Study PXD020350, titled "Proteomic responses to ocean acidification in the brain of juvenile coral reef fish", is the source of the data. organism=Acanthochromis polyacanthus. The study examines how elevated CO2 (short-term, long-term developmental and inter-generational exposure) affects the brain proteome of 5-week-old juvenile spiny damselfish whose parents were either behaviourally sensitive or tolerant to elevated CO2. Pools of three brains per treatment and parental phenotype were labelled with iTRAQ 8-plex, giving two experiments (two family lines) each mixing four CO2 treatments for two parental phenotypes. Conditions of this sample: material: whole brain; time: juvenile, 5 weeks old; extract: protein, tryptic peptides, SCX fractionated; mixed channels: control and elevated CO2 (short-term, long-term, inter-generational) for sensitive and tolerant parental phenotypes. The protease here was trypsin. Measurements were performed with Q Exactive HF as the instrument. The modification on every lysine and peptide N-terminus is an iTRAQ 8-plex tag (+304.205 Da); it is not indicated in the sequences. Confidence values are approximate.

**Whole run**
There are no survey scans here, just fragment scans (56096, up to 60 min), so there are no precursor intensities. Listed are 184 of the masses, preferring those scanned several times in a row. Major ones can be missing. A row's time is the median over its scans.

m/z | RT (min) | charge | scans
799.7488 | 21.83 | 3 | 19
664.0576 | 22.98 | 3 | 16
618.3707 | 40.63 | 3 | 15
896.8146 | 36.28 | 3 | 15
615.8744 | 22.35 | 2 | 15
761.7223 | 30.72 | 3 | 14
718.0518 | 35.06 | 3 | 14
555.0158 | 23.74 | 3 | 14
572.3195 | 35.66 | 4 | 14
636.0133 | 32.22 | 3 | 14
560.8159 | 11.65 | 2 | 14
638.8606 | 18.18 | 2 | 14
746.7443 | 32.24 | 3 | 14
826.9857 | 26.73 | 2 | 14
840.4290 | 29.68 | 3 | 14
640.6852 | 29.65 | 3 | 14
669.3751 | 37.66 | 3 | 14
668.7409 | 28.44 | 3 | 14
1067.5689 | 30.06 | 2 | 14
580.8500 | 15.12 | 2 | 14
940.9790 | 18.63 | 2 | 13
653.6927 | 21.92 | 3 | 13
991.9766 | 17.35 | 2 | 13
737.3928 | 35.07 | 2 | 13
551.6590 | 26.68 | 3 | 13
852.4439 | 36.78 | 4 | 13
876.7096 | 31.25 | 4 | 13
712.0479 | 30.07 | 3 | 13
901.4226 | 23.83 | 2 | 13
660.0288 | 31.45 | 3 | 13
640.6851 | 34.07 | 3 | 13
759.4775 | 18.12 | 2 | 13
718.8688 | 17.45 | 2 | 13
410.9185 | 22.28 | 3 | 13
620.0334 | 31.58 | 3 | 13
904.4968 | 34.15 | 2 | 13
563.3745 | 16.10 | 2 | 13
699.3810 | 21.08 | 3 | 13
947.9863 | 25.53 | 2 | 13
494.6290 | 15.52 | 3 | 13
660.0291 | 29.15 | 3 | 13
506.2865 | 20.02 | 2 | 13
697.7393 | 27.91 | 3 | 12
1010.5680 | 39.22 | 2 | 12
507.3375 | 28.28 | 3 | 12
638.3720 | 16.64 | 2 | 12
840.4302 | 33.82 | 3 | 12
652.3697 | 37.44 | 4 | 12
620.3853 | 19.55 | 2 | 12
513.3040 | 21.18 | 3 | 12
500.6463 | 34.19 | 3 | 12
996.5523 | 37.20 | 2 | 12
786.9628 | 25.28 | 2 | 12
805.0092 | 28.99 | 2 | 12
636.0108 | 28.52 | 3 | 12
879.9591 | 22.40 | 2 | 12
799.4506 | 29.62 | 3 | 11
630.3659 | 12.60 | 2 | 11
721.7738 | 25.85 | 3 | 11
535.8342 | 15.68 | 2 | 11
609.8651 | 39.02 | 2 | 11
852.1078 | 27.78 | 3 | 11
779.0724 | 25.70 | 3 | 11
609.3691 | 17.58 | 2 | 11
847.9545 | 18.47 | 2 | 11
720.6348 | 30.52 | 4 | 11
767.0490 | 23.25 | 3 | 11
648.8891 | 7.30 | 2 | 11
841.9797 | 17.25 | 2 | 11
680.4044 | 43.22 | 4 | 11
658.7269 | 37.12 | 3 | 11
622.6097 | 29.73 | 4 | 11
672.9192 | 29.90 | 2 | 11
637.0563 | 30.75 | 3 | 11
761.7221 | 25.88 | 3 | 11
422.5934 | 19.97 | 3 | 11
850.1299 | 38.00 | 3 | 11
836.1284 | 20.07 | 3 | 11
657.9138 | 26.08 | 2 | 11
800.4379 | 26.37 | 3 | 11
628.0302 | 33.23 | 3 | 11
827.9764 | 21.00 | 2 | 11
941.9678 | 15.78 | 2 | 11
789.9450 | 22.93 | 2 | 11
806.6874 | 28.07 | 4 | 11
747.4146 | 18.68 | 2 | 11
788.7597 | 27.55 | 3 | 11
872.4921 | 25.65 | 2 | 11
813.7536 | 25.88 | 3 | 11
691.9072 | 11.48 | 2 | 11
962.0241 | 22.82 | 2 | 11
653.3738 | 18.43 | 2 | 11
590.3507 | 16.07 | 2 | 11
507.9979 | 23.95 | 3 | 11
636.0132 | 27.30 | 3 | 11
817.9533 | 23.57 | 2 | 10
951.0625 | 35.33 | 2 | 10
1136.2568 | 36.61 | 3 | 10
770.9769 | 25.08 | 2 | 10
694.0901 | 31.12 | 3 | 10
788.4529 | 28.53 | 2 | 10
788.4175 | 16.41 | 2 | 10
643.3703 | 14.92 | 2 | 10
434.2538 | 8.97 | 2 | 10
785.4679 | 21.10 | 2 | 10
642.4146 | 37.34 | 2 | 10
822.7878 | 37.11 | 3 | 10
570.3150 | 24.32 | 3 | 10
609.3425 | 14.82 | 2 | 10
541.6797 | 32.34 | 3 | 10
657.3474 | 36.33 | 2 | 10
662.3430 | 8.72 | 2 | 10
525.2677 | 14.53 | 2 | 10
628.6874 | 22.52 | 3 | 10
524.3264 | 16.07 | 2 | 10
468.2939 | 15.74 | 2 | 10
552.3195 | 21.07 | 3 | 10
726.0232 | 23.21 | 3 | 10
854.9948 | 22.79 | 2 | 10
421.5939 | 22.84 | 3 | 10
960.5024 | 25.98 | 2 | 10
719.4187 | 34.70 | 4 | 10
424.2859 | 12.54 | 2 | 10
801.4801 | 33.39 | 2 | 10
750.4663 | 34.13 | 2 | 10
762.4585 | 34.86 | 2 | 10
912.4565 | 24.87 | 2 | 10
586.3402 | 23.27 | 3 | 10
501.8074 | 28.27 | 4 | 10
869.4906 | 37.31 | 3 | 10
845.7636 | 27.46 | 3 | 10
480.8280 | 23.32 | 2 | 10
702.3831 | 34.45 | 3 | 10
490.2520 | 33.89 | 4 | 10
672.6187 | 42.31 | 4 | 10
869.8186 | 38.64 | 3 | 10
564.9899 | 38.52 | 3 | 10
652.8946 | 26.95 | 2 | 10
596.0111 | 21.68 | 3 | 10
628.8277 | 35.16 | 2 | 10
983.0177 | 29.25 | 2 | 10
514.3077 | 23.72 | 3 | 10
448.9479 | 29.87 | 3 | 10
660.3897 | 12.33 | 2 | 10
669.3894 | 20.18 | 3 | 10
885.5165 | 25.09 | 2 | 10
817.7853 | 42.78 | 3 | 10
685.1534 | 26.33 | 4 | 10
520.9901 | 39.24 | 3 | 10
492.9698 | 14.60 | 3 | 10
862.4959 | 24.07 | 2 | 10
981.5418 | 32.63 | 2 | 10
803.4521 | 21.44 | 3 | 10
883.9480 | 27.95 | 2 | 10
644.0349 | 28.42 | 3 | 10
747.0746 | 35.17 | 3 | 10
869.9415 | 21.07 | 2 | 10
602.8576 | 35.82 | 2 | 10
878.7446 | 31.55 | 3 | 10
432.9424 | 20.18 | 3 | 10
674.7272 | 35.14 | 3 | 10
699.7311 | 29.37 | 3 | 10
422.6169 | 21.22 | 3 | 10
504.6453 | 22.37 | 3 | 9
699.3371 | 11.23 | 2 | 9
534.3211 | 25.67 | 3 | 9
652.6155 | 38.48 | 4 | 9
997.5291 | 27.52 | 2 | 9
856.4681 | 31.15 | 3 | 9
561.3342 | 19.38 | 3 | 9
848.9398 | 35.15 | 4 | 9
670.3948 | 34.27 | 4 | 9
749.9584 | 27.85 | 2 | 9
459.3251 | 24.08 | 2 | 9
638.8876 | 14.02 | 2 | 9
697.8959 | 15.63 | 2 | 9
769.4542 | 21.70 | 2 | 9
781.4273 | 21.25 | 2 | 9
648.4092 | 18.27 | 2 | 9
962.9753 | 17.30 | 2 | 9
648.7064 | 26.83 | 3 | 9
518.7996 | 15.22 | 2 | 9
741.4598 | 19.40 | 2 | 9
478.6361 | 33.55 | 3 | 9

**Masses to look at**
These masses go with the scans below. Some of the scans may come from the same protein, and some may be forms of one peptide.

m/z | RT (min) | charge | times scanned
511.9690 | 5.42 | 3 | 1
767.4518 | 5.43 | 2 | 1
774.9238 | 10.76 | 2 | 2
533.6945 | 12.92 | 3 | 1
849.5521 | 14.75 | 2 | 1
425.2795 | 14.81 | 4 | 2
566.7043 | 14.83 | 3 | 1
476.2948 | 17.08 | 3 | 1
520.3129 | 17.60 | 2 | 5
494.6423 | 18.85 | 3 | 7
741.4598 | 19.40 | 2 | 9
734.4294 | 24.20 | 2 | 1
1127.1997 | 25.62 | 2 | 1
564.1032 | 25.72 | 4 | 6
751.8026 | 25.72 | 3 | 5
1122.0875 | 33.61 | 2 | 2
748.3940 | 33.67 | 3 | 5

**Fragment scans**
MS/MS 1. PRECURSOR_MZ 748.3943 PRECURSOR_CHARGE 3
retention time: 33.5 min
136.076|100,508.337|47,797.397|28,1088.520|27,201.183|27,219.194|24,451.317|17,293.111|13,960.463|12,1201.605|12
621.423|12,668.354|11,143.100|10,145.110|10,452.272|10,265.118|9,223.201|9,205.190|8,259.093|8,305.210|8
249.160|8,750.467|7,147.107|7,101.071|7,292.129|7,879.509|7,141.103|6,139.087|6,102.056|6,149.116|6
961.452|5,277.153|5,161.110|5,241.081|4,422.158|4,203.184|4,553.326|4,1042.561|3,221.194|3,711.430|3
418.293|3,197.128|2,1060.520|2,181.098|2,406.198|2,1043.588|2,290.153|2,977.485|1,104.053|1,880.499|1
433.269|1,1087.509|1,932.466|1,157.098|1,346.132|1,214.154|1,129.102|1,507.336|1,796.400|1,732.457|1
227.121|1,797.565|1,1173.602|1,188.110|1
Leading candidate: FTDEYQLYEELGK
Estimated confidence: high
From: calcium/calmodulin-dependent protein kinase (A0A3Q1GVM2)
Labelled peaks: Imm-Q 101.071; Imm-E 102.056; Imm-Y 136.076; EE-H2O internal 241.081; LY-CO internal 249.160; EE internal 259.093; EY-CO internal 265.118; LY internal 277.153; YQ internal 292.129; EY internal 293.111; whole tag 305.210; LYE internal 406.198; YEE internal 422.158; y1 451.317; y2 508.337; b2 553.326; y3 621.423; b3 668.354; y4-H2O 732.457; y4 750.467; b4 797.397; y5 879.509; a5 932.466; b5 960.463; y6 1042.561; a6 1060.520; b6 1088.520; a7 1173.602; b7 1201.605

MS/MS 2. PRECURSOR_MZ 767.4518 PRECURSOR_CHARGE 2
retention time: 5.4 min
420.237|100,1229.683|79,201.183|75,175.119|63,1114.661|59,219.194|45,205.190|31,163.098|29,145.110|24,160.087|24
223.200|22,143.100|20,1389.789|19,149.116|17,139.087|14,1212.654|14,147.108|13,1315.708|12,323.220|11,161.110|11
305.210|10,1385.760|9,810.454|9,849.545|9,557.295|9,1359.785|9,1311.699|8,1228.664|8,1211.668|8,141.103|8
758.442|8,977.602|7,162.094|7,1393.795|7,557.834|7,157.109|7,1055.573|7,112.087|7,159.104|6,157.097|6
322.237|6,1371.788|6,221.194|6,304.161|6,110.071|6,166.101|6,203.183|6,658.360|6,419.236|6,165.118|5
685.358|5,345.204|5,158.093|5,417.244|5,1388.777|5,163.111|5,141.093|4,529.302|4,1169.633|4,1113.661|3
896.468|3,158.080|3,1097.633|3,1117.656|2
Leading candidate: DHQKLER
Estimated confidence: high
From: calcium/calmodulin-dependent protein kinase (A0A3Q1GVM2)
Labelled peaks: Imm-H 110.071; Imm-R-NH3 112.087; y1-H2O 157.109; y1-NH3 158.093; y1 175.119; y2 304.161; whole tag 305.210; y3 417.244; b1 420.237; a2 529.302; b2 557.295; y6²⁺ 557.834; b3 685.358; parent-H2O²⁺ 758.442; y4 849.545; y5 977.602; y6-NH3 1097.633; y6 1114.661; b4 1117.656; b6 1359.785

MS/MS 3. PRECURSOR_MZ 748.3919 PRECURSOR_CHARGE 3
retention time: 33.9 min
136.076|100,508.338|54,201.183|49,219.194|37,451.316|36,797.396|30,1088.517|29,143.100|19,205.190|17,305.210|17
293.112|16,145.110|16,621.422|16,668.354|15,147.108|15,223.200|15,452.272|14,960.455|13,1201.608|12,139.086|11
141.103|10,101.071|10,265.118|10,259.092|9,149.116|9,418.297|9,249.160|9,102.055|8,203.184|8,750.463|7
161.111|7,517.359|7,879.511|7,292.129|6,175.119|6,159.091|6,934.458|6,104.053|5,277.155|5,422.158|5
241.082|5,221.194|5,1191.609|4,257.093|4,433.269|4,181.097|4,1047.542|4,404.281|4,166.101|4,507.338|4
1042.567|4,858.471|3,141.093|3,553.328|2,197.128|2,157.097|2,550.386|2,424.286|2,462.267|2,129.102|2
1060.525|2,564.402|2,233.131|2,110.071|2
Same precursor as scan 1 and at about the same time. Recurring here: that scan's b6, b7, y1, y2, y3, y4, y5 and y6.
Leading candidate: FTDEYQLYEELGK
Estimated confidence: high
From: calcium/calmodulin-dependent protein kinase (A0A3Q1GVM2)
Labelled peaks: Imm-Q 101.071; Imm-E 102.055; Imm-Y 136.076; EE-H2O internal 241.082; LY-CO internal 249.160; EE internal 259.092; EY-CO internal 265.118; LY internal 277.155; YQ internal 292.129; EY internal 293.112; whole tag 305.210; YEE internal 422.158; a1 424.286; y1 451.316; y2 508.338; b2 553.328; y3 621.422; b3 668.354; y4 750.463; b4 797.396; y5 879.511; b5 960.455; y6 1042.567; a6 1060.525; b6 1088.517; b7 1201.608

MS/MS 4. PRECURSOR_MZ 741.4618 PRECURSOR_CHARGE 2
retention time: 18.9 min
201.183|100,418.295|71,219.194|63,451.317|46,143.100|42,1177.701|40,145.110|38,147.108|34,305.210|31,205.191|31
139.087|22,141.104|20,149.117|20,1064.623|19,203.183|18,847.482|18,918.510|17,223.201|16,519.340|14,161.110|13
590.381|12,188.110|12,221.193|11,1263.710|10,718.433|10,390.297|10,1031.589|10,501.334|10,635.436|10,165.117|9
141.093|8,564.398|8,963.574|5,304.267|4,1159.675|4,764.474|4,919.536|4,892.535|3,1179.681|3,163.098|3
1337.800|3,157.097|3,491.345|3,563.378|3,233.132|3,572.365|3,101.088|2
Leading candidate: ITAQEALK
Estimated confidence: high
From: a variant or close relative of calcium/calmodulin-dependent protein kinase (A0A3Q1GVM2)
Labelled peaks: whole tag 305.210; a1 390.297; b1 418.295; y1 451.317; a2 491.345; b2-H2O 501.334; b2 519.340; y2 564.398; b3-H2O 572.365; b3 590.381; y3 635.436; b4 718.433; y4 764.474; b5 847.482; y5 892.535; b6 918.510; y6 963.574; b7 1031.589; y7 1064.623

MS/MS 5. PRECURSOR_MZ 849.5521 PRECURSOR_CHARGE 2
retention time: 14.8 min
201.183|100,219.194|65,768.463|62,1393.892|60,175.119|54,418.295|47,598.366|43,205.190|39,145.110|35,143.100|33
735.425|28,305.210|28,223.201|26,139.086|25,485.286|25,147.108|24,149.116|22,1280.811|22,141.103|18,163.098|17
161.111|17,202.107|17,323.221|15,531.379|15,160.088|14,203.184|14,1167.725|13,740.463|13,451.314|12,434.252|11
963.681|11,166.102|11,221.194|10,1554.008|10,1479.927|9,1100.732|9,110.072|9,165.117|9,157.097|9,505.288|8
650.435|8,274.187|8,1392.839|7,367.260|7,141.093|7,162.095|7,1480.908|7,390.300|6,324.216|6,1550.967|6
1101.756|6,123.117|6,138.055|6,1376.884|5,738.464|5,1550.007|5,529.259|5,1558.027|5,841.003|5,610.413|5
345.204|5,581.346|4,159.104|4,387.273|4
Leading candidate: LLKHPNIVR
Estimated confidence: high
From: calcium/calmodulin-dependent protein kinase (A0A3Q1GVM2)
Labelled peaks: Imm-H 110.072; y1 175.119; y2 274.187; whole tag 305.210; y3 387.273; a1 390.300; b1 418.295; b2 531.379; y5-NH3 581.346; y5 598.366; y6 735.425; b3 963.681; b4 1100.732; y7 1167.725; y8 1280.811

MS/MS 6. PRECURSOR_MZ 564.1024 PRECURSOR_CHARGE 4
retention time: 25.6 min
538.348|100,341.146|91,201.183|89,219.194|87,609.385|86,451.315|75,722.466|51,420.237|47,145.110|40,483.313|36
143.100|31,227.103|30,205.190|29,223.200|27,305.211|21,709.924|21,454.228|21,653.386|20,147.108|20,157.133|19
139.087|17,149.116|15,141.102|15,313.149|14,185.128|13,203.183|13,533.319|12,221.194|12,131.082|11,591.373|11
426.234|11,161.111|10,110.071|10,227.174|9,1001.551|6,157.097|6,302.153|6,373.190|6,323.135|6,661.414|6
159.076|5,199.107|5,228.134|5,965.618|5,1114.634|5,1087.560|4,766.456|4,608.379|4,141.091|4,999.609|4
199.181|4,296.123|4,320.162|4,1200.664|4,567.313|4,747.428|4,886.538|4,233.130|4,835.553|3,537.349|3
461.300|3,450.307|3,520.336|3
Leading candidate: DLKPENLLLASK
Estimated confidence: high
From: calcium/calmodulin-dependent protein kinase (A0A3Q1GVM2)
Labelled peaks: whole tag 305.211; PEN-H2O internal 323.135; PEN internal 341.146; b1 420.237; y1 451.315; PENL internal 454.228; b3²⁺ 483.313; y2-H2O 520.336; b2 533.319; y2 538.348; PENLL internal 567.313; y3-H2O 591.373; y3 609.385; b6²⁺ 653.386; b7²⁺ 709.924; y4 722.466; b8²⁺ 766.456; y5 835.553; b3 965.618

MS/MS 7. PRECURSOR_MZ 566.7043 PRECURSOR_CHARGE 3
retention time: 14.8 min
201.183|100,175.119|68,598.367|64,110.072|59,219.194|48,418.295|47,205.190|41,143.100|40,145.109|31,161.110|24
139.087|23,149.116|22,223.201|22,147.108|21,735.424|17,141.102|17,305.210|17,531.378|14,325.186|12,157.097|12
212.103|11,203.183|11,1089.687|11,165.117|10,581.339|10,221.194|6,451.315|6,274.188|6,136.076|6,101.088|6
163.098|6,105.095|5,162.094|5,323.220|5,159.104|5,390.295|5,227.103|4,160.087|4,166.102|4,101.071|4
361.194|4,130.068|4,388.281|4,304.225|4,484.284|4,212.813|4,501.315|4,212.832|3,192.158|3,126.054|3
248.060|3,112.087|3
Same neutral mass as scan 5, in a different charge state and at about the same time. The peaks in common include scan 5's b1, b2, y1, y2, y5 and y6.
Leading candidate: LLKHPNIVR
Estimated confidence: high
From: calcium/calmodulin-dependent protein kinase (A0A3Q1GVM2)
Labelled peaks: Imm-H 110.072; Imm-R-NH3 112.087; y1 175.119; y2 274.188; whole tag 305.210; PNI internal 325.186; a1 390.295; b1 418.295; y4-NH3 484.284; y4 501.315; b2 531.378; y5-NH3 581.339; y5 598.367; y6 735.424

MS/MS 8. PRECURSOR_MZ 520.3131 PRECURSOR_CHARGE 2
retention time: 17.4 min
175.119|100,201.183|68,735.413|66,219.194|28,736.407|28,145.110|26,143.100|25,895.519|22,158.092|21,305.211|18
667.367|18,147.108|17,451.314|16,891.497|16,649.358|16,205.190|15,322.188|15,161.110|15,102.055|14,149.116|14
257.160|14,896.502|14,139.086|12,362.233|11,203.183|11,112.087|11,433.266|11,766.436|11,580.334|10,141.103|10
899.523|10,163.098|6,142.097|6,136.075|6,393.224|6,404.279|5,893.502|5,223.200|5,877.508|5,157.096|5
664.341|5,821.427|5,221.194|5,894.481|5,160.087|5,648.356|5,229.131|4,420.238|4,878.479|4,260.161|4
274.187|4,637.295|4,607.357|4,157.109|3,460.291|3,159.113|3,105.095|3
Leading candidate: GAFSVVR
Estimated confidence: high
From: calcium/calmodulin-dependent protein kinase (A0A3Q1GVM2)
Labelled peaks: Imm-R-NH3 112.087; y1-H2O 157.109; y1-NH3 158.092; y1 175.119; y2-NH3 257.160; y2 274.187; whole tag 305.211; b1 362.233; b2 433.266; y4 460.291; b3 580.334; y5 607.357; b4-H2O 649.358; b4 667.367; b5 766.436

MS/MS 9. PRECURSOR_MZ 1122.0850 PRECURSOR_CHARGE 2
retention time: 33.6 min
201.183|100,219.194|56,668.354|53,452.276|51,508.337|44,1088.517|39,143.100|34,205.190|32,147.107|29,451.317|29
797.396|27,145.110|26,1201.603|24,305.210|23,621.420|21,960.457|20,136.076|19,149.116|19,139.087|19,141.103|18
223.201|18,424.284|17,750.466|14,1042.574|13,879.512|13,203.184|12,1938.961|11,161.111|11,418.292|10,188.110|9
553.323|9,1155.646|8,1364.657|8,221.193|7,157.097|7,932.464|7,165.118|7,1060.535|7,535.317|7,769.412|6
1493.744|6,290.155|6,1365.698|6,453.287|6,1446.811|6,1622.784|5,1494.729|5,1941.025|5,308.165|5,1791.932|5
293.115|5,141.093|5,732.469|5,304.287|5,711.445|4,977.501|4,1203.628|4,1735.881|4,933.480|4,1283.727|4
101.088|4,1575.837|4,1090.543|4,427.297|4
Same neutral mass as scan 3, at another charge and at about the same time. Recurring here: that scan's b6, b7, y1, y2, y3, y4, y5 and y6.
Leading candidate: FTDEYQLYEELGK
Estimated confidence: high
From: calcium/calmodulin-dependent protein kinase (A0A3Q1GVM2)
Labelled peaks: Imm-Y 136.076; EY internal 293.115; whole tag 305.210; a1 424.284; y1 451.317; b1 452.276; y2 508.337; b2-H2O 535.317; b2 553.323; y3 621.420; b3 668.354; y4-H2O 732.469; y4 750.466; b4 797.396; y5 879.512; a5 932.464; b5 960.457; y6 1042.574; b6 1088.517; y7 1155.646; b7 1201.603; y8 1283.727; b8 1364.657; y10 1575.837

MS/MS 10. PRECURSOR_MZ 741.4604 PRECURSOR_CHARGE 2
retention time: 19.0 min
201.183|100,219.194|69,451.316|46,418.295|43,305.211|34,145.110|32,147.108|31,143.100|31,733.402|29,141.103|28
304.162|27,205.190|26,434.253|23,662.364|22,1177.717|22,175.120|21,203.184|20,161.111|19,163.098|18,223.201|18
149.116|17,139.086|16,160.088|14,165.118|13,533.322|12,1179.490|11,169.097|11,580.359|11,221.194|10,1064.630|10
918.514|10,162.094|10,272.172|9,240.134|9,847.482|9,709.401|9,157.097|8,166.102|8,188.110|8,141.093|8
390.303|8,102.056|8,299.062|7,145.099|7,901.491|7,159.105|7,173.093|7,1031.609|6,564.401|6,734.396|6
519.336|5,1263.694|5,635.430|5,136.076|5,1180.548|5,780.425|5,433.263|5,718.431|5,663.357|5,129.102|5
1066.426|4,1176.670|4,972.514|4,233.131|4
Same precursor as scan 4 and at about the same time. Recurring here: that scan's b4, b5, b6, b7, y1, y2, y3 and y7.
Leading candidate: ITAQEALK
Estimated confidence: fairly high
Lower-ranked matches: ITAEQALK, very low
Different peptides fit this precursor.
From: a variant or close relative of calcium/calmodulin-dependent protein kinase (A0A3Q1GVM2)
Labelled peaks for the leading candidate: Imm-E 102.056; whole tag 305.211; a1 390.303; b1 418.295; y1 451.316; b2 519.336; y2 564.401; y3 635.430; b4 718.431; b5 847.482; b6-NH3 901.491; b6 918.514; b7 1031.609; y7 1064.630

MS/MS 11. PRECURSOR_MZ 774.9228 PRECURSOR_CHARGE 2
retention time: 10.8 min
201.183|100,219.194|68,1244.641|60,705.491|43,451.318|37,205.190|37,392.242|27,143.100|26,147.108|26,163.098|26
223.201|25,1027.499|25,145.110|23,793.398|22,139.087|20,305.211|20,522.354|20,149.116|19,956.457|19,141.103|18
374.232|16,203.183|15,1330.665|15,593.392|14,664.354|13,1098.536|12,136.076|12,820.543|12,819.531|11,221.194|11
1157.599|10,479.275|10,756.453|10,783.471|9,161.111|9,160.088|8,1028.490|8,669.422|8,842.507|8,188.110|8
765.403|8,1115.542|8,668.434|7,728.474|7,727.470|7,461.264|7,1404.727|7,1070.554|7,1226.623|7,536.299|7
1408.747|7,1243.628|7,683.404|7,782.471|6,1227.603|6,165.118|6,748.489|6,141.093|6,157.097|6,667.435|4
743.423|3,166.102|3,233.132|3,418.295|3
Leading candidate: SSGQEYAAK
Estimated confidence: high
From: calcium/calmodulin-dependent protein kinase (A0A3Q1GVM2)
Labelled peaks: Imm-Y 136.076; whole tag 305.211; b1 392.242; y1 451.318; b2-H2O 461.264; b2 479.275; y2 522.354; b3 536.299; y3 593.392; b4 664.354; y4 756.453; a5 765.403; b5 793.398; b6 956.457; b7 1027.499; b8 1098.536; y8 1157.599

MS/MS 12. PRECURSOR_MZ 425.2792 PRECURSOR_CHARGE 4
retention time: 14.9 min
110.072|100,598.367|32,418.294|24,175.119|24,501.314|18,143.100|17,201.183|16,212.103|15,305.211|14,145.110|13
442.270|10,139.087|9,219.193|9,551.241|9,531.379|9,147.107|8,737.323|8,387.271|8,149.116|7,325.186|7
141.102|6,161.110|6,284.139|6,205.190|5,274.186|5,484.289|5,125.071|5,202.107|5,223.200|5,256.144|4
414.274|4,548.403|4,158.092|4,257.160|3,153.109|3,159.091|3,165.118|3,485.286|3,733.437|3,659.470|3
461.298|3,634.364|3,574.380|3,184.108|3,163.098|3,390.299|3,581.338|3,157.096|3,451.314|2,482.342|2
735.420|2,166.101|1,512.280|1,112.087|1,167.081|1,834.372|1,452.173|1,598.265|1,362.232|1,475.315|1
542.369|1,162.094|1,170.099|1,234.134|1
Same neutral mass as scan 5, at another charge and at about the same time. Shared peaks include scan 5's b1, b2, y1, y2, y3, y5 and y6.
Leading candidate: LLKHPNIVR
Estimated confidence: high
From: calcium/calmodulin-dependent protein kinase (A0A3Q1GVM2)
Labelled peaks: Imm-H 110.072; Imm-R-NH3 112.087; y1-NH3 158.092; y1 175.119; PN-CO internal 184.108; PN internal 212.103; y2-NH3 257.160; y2 274.186; whole tag 305.211; PNI internal 325.186; y3 387.271; a1 390.299; b1 418.294; b3²⁺ 482.342; y4-NH3 484.289; y4 501.314; b2 531.379; y5-NH3 581.338; y5 598.367; y6 735.420

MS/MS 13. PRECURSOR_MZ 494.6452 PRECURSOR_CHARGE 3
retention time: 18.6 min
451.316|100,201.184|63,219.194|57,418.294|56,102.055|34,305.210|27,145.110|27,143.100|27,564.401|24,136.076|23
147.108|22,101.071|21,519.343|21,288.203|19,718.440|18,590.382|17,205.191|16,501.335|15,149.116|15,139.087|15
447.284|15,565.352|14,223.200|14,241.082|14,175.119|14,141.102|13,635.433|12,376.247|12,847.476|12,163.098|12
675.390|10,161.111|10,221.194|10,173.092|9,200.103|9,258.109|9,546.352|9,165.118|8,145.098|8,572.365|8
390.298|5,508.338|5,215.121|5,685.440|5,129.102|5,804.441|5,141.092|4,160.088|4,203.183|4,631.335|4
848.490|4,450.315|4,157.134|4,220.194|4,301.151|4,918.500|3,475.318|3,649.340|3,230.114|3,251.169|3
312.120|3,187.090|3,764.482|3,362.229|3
Same neutral mass as scan 4, in a different charge state and at about the same time. Recurring here: scan 4's b2, b3, b4, b5, y1, y2, y3 and y4.
Leading candidate: ITAQEALK
Estimated confidence: fairly high
From: a variant or close relative of calcium/calmodulin-dependent protein kinase (A0A3Q1GVM2)
Labelled peaks: Imm-Q 101.071; Imm-E 102.055; TAQ internal 301.151; whole tag 305.210; a1 390.298; b1 418.294; y1 451.316; b2-H2O 501.335; b2 519.343; y2 564.401; b3-H2O 572.365; b3 590.382; y3 635.433; b4 718.440; y4 764.482; b5 847.476

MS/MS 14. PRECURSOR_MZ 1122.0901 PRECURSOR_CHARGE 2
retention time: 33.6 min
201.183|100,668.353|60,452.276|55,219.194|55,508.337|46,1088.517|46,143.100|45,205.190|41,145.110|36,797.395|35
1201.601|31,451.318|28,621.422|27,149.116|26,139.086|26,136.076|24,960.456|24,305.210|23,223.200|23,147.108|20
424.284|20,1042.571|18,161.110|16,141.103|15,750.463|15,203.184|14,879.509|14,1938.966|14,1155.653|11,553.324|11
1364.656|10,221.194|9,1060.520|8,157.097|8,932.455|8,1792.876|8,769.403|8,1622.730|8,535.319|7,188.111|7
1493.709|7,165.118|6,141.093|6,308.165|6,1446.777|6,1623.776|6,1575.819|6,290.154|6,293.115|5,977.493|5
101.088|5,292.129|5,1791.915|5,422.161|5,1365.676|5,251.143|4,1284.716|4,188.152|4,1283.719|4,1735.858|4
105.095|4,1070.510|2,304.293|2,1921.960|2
The same neutral mass as scan 1, in a different charge state and at about the same time. The peaks in common include scan 1's b6, b7, y1, y2, y3, y4, y5 and y6.
Leading candidate: FTDEYQLYEELGK
Estimated confidence: high
From: calcium/calmodulin-dependent protein kinase (A0A3Q1GVM2)
Labelled peaks: Imm-Y 136.076; YQ internal 292.129; EY internal 293.115; whole tag 305.210; a1 424.284; y1 451.318; b1 452.276; y2 508.337; b2-H2O 535.319; b2 553.324; y3 621.422; b3 668.353; y4 750.463; a4 769.403; b4 797.395; y5 879.509; b5 960.456; y6 1042.571; a6 1060.520; b6-H2O 1070.510; b6 1088.517; y7 1155.653; b7 1201.601; y8 1283.719; y8 13C 1284.716; b8 1364.656; y9 1446.777; b9 1493.709; y10 1575.819; b10 1622.730; y12 1791.915; b12 1792.876

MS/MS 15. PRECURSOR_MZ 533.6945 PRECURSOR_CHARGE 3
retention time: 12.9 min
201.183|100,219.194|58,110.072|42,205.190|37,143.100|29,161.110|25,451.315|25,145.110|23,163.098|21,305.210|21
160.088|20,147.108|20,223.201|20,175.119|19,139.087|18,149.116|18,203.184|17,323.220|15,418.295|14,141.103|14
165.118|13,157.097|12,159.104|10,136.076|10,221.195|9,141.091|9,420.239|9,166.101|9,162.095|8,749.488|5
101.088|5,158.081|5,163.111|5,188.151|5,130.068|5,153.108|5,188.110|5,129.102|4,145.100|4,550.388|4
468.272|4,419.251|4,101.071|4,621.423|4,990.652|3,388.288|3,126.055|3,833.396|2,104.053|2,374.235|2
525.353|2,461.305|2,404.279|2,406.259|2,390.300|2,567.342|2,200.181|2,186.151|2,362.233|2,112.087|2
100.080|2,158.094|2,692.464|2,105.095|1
Leading candidate: LKGAAVK
Estimated confidence: fairly high
From: a variant or close relative of calcium/calmodulin-dependent protein kinase (A0A3Q1GVM2)
Labelled peaks: a1 390.300; b1 418.295; y1 451.315; b5²⁺ 525.353; y2 550.388; y3 621.423; y4 692.464; y5 749.488

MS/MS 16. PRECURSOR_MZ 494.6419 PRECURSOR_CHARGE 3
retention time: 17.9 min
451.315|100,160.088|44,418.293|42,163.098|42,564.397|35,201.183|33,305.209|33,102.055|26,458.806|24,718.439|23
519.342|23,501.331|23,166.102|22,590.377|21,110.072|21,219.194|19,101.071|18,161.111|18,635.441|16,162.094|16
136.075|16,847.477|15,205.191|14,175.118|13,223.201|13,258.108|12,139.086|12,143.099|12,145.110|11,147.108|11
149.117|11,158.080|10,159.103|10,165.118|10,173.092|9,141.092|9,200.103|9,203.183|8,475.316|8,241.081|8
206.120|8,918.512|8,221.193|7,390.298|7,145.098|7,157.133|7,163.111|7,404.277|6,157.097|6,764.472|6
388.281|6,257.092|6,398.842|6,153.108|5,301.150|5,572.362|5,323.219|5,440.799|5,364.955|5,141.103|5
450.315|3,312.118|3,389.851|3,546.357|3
Same neutral mass as scan 10, in a different charge state. Shared peaks include that scan's b1, b2, b4, b5, b6, y1 and y2.
Leading candidate: ITAQEALK
Estimated confidence: high
From: a variant or close relative of calcium/calmodulin-dependent protein kinase (A0A3Q1GVM2)
Labelled peaks: Imm-Q 101.071; Imm-E 102.055; TAQ internal 301.150; whole tag 305.209; a1 390.298; b1 418.293; y1 451.315; b2-H2O 501.331; b2 519.342; y2 564.397; b3-H2O 572.362; b3 590.377; b4 718.439; y4 764.472; b5 847.477; b6 918.512

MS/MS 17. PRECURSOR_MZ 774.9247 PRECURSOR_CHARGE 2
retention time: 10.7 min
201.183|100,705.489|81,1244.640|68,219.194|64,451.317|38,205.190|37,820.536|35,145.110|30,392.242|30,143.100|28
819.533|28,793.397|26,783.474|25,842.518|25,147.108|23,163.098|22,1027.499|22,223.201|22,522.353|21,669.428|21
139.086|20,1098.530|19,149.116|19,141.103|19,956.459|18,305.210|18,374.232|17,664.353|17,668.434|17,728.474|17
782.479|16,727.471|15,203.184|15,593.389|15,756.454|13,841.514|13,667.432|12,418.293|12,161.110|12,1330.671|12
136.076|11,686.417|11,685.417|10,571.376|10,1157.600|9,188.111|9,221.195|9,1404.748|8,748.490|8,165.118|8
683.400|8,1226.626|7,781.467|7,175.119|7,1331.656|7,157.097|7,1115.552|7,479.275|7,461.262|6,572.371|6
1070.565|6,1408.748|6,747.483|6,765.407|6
The same precursor as scan 11 and at about the same time. Shared peaks include scan 11's b6, b7, b8, y1, y2, y3, y4 and y8.
Leading candidate: SSGQEYAAK
Estimated confidence: high
From: calcium/calmodulin-dependent protein kinase (A0A3Q1GVM2)
Labelled peaks: Imm-Y 136.076; whole tag 305.210; b1 392.242; y1 451.317; b2-H2O 461.262; b2 479.275; y2 522.353; y3 593.389; b4 664.353; y4 756.454; b5 793.397; b6 956.459; b7 1027.499; y7 1070.565; b8 1098.530; y8 1157.600

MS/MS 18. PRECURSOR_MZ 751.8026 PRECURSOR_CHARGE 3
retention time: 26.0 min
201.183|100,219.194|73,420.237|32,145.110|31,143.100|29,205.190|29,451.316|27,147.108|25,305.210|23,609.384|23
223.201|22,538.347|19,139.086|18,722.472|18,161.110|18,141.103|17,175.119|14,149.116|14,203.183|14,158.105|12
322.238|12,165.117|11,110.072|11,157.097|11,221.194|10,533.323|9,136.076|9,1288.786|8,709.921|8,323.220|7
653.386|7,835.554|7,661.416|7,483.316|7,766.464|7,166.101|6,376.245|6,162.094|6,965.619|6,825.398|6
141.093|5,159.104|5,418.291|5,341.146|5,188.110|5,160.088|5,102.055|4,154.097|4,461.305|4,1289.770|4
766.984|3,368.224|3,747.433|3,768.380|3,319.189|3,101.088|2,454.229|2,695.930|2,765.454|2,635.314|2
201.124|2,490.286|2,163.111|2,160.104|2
The same neutral mass as scan 6, in a different charge state and at about the same time. Recurring here: that scan's b6²⁺, b7²⁺, b8²⁺, y1, y2, y3, y4 and y5.
Leading candidate: DLKPENLLLASK
Estimated confidence: high
From: calcium/calmodulin-dependent protein kinase (A0A3Q1GVM2)
Labelled peaks: Imm-E 102.055; whole tag 305.210; PEN internal 341.146; b1 420.237; y1 451.316; PENL internal 454.229; b3²⁺ 483.316; b2 533.323; y2 538.347; y3 609.384; b6²⁺ 653.386; b7²⁺ 709.921; y4 722.472; b8²⁺ 766.464; y5 835.554; b3 965.619; y9 1288.786

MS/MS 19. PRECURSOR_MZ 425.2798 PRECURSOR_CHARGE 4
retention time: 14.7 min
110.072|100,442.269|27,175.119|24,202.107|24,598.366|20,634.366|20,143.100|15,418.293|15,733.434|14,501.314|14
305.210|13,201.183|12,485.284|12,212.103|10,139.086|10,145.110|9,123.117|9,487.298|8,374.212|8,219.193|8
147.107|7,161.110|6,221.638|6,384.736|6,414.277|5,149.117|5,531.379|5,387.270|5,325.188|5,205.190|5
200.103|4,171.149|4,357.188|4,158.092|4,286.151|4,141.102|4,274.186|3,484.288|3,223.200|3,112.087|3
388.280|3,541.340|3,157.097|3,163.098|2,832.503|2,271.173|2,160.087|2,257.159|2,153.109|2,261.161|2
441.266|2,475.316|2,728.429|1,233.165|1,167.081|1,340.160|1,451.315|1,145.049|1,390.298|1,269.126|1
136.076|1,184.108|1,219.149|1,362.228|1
The same neutral mass as scan 5, in a different charge state and at about the same time. Shared peaks include scan 5's b1, b2, y1, y2, y3 and y5.
Leading candidate: LLKHPNIVR
Estimated confidence: high
From: calcium/calmodulin-dependent protein kinase (A0A3Q1GVM2)
Labelled peaks: Imm-H 110.072; Imm-R-NH3 112.087; y1-NH3 158.092; y1 175.119; y2-NH3 257.159; y2 274.186; whole tag 305.210; PNI internal 325.188; y3 387.270; a1 390.298; b1 418.293; y4-NH3 484.288; y4 501.314; b2 531.379; y5 598.366
Apparently also in the isolation window: HVVFIAQR, charge 3, m/z 425.26; its peaks: y3 374.212; y4 487.298; b2 541.340; y5 634.366; y6 733.434; y7 832.503

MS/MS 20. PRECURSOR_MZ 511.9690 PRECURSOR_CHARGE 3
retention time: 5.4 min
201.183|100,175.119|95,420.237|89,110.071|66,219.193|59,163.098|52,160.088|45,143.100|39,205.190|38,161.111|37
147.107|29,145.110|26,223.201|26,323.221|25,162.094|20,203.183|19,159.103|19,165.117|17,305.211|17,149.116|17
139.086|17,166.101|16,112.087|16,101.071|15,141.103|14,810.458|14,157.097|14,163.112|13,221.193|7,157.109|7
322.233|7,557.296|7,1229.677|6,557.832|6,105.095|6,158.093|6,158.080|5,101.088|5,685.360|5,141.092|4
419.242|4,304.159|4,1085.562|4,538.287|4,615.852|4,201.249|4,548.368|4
Same neutral mass as scan 2, at another charge and at about the same time. Recurring here: that scan's b1, b2, b3, y1, y2 and y6²⁺.
Leading candidate: DHQKLER
Estimated confidence: high
From: calcium/calmodulin-dependent protein kinase (A0A3Q1GVM2)
Labelled peaks: Imm-Q 101.071; Imm-H 110.071; Imm-R-NH3 112.087; y1-NH3 158.093; y1 175.119; y2 304.159; whole tag 305.211; b1 420.237; b2 557.296; y6²⁺ 557.832; b3 685.360

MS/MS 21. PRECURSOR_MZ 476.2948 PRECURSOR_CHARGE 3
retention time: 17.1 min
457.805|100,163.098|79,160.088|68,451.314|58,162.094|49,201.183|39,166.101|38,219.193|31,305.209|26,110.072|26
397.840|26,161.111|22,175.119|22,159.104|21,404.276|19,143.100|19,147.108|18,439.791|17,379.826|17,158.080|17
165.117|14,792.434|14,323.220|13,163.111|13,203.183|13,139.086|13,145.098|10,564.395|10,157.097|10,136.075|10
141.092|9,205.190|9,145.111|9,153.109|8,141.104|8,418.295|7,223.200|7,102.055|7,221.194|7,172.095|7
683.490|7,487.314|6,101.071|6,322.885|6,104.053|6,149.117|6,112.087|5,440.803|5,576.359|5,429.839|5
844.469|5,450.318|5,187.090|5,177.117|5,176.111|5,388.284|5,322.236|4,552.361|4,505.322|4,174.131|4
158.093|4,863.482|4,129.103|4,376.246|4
Leading candidate: VTATDALK
Estimated confidence: fairly high
From: a variant or close relative of calcium/calmodulin-dependent protein kinase (A0A3Q1GVM2)
Labelled peaks: whole tag 305.209; b1 404.276; y1 451.314; b2-H2O 487.314; b2 505.322; y2 564.395; b3 576.359; b5 792.434

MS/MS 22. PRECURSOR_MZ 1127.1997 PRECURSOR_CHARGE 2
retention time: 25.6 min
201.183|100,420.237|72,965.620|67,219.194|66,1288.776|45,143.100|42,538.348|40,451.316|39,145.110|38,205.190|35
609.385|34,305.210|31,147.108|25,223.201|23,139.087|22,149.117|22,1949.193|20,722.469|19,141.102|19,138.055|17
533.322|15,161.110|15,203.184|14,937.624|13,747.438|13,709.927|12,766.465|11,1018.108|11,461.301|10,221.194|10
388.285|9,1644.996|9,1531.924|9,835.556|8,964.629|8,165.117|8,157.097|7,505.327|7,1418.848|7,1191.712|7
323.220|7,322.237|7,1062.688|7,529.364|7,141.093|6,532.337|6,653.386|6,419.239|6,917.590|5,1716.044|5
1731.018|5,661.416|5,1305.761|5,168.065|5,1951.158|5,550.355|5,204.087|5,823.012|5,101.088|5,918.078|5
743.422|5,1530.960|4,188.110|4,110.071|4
Same neutral mass as scan 18, at another charge and at about the same time. Shared peaks include that scan's b7²⁺, b8²⁺, y1, y2, y3, y4, y5 and y9.
Leading candidate: DLKPENLLLASK
Estimated confidence: high
From: calcium/calmodulin-dependent protein kinase (A0A3Q1GVM2)
Labelled peaks: whole tag 305.210; b1 420.237; y1 451.316; a2 505.327; b2 533.322; y2 538.348; y3 609.385; b6²⁺ 653.386; b7²⁺ 709.927; y4 722.469; b8²⁺ 766.465; b9²⁺ 823.012; y5 835.556; y11²⁺ 917.590; a3 937.624; b3 965.620; b4 1062.688; b5 1191.712; y9 1288.776; b6 1305.761; b7 1418.848; b8 1531.924; b9 1644.996; b10 1716.044

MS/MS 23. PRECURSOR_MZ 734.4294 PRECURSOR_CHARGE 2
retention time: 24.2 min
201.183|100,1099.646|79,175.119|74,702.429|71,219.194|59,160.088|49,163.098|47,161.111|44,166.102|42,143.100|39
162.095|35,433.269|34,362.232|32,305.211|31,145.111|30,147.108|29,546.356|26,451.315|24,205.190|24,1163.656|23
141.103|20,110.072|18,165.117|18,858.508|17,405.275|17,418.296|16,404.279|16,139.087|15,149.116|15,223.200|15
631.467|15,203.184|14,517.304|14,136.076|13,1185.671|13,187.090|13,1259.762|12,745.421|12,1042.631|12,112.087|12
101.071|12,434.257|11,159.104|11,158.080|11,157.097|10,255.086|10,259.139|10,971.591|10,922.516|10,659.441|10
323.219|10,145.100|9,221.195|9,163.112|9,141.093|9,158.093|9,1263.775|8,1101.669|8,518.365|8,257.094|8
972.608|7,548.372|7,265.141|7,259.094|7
Leading candidate: GAILTTM(+15.99)LATR
Estimated confidence: high
From: a variant or close relative of calcium/calmodulin-dependent protein kinase (A0A3Q1GVM2)
Labelled peaks: Imm-R-NH3 112.087; y1-NH3 158.093; y1 175.119; y2-NH3 259.139; whole tag 305.211; b1 362.232; a2 405.275; b2 433.269; a3 518.365; b3 546.356; b4 659.441; parent-CH4SO²⁺ 702.429; y7-CH4SO 745.421; y8-CH4SO 858.508; y8 922.516; y9-CH4SO 971.591; y10-CH4SO 1042.631

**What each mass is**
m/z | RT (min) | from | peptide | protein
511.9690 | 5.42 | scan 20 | DHQKLER | calcium/calmodulin-dependent protein kinase (A0A3Q1GVM2)
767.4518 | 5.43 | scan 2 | DHQKLER | calcium/calmodulin-dependent protein kinase (A0A3Q1GVM2)
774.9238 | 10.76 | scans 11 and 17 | SSGQEYAAK | calcium/calmodulin-dependent protein kinase (A0A3Q1GVM2)
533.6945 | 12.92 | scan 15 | LKGAAVK | a variant or close relative of calcium/calmodulin-dependent protein kinase (A0A3Q1GVM2)
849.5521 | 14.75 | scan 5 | LLKHPNIVR | calcium/calmodulin-dependent protein kinase (A0A3Q1GVM2)
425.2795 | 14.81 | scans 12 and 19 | LLKHPNIVR | calcium/calmodulin-dependent protein kinase (A0A3Q1GVM2)
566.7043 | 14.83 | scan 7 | LLKHPNIVR | calcium/calmodulin-dependent protein kinase (A0A3Q1GVM2)
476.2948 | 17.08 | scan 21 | VTATDALK | a variant or close relative of calcium/calmodulin-dependent protein kinase (A0A3Q1GVM2)
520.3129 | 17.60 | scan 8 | GAFSVVR | calcium/calmodulin-dependent protein kinase (A0A3Q1GVM2)
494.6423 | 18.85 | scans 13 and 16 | ITAQEALK | a variant or close relative of calcium/calmodulin-dependent protein kinase (A0A3Q1GVM2)
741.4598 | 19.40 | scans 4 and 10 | ITAQEALK | a variant or close relative of calcium/calmodulin-dependent protein kinase (A0A3Q1GVM2)
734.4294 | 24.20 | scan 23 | GAILTTM(+15.99)LATR | a variant or close relative of calcium/calmodulin-dependent protein kinase (A0A3Q1GVM2)
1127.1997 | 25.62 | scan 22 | DLKPENLLLASK | calcium/calmodulin-dependent protein kinase (A0A3Q1GVM2)
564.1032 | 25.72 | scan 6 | DLKPENLLLASK | calcium/calmodulin-dependent protein kinase (A0A3Q1GVM2)
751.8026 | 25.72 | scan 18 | DLKPENLLLASK | calcium/calmodulin-dependent protein kinase (A0A3Q1GVM2)
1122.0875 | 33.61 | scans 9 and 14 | FTDEYQLYEELGK | calcium/calmodulin-dependent protein kinase (A0A3Q1GVM2)
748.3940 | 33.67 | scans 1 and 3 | FTDEYQLYEELGK | calcium/calmodulin-dependent protein kinase (A0A3Q1GVM2)

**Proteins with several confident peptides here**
- Scans 1, 2, 3, 4, 5, 6, 7, 8, 9, 10, 11, 12, 13, 14, 15, 16, 17, 18, 19, 20, 21, 22 and 23: 10 peptides of calcium/calmodulin-dependent protein kinase (A0A3Q1GVM2) or of its close relatives.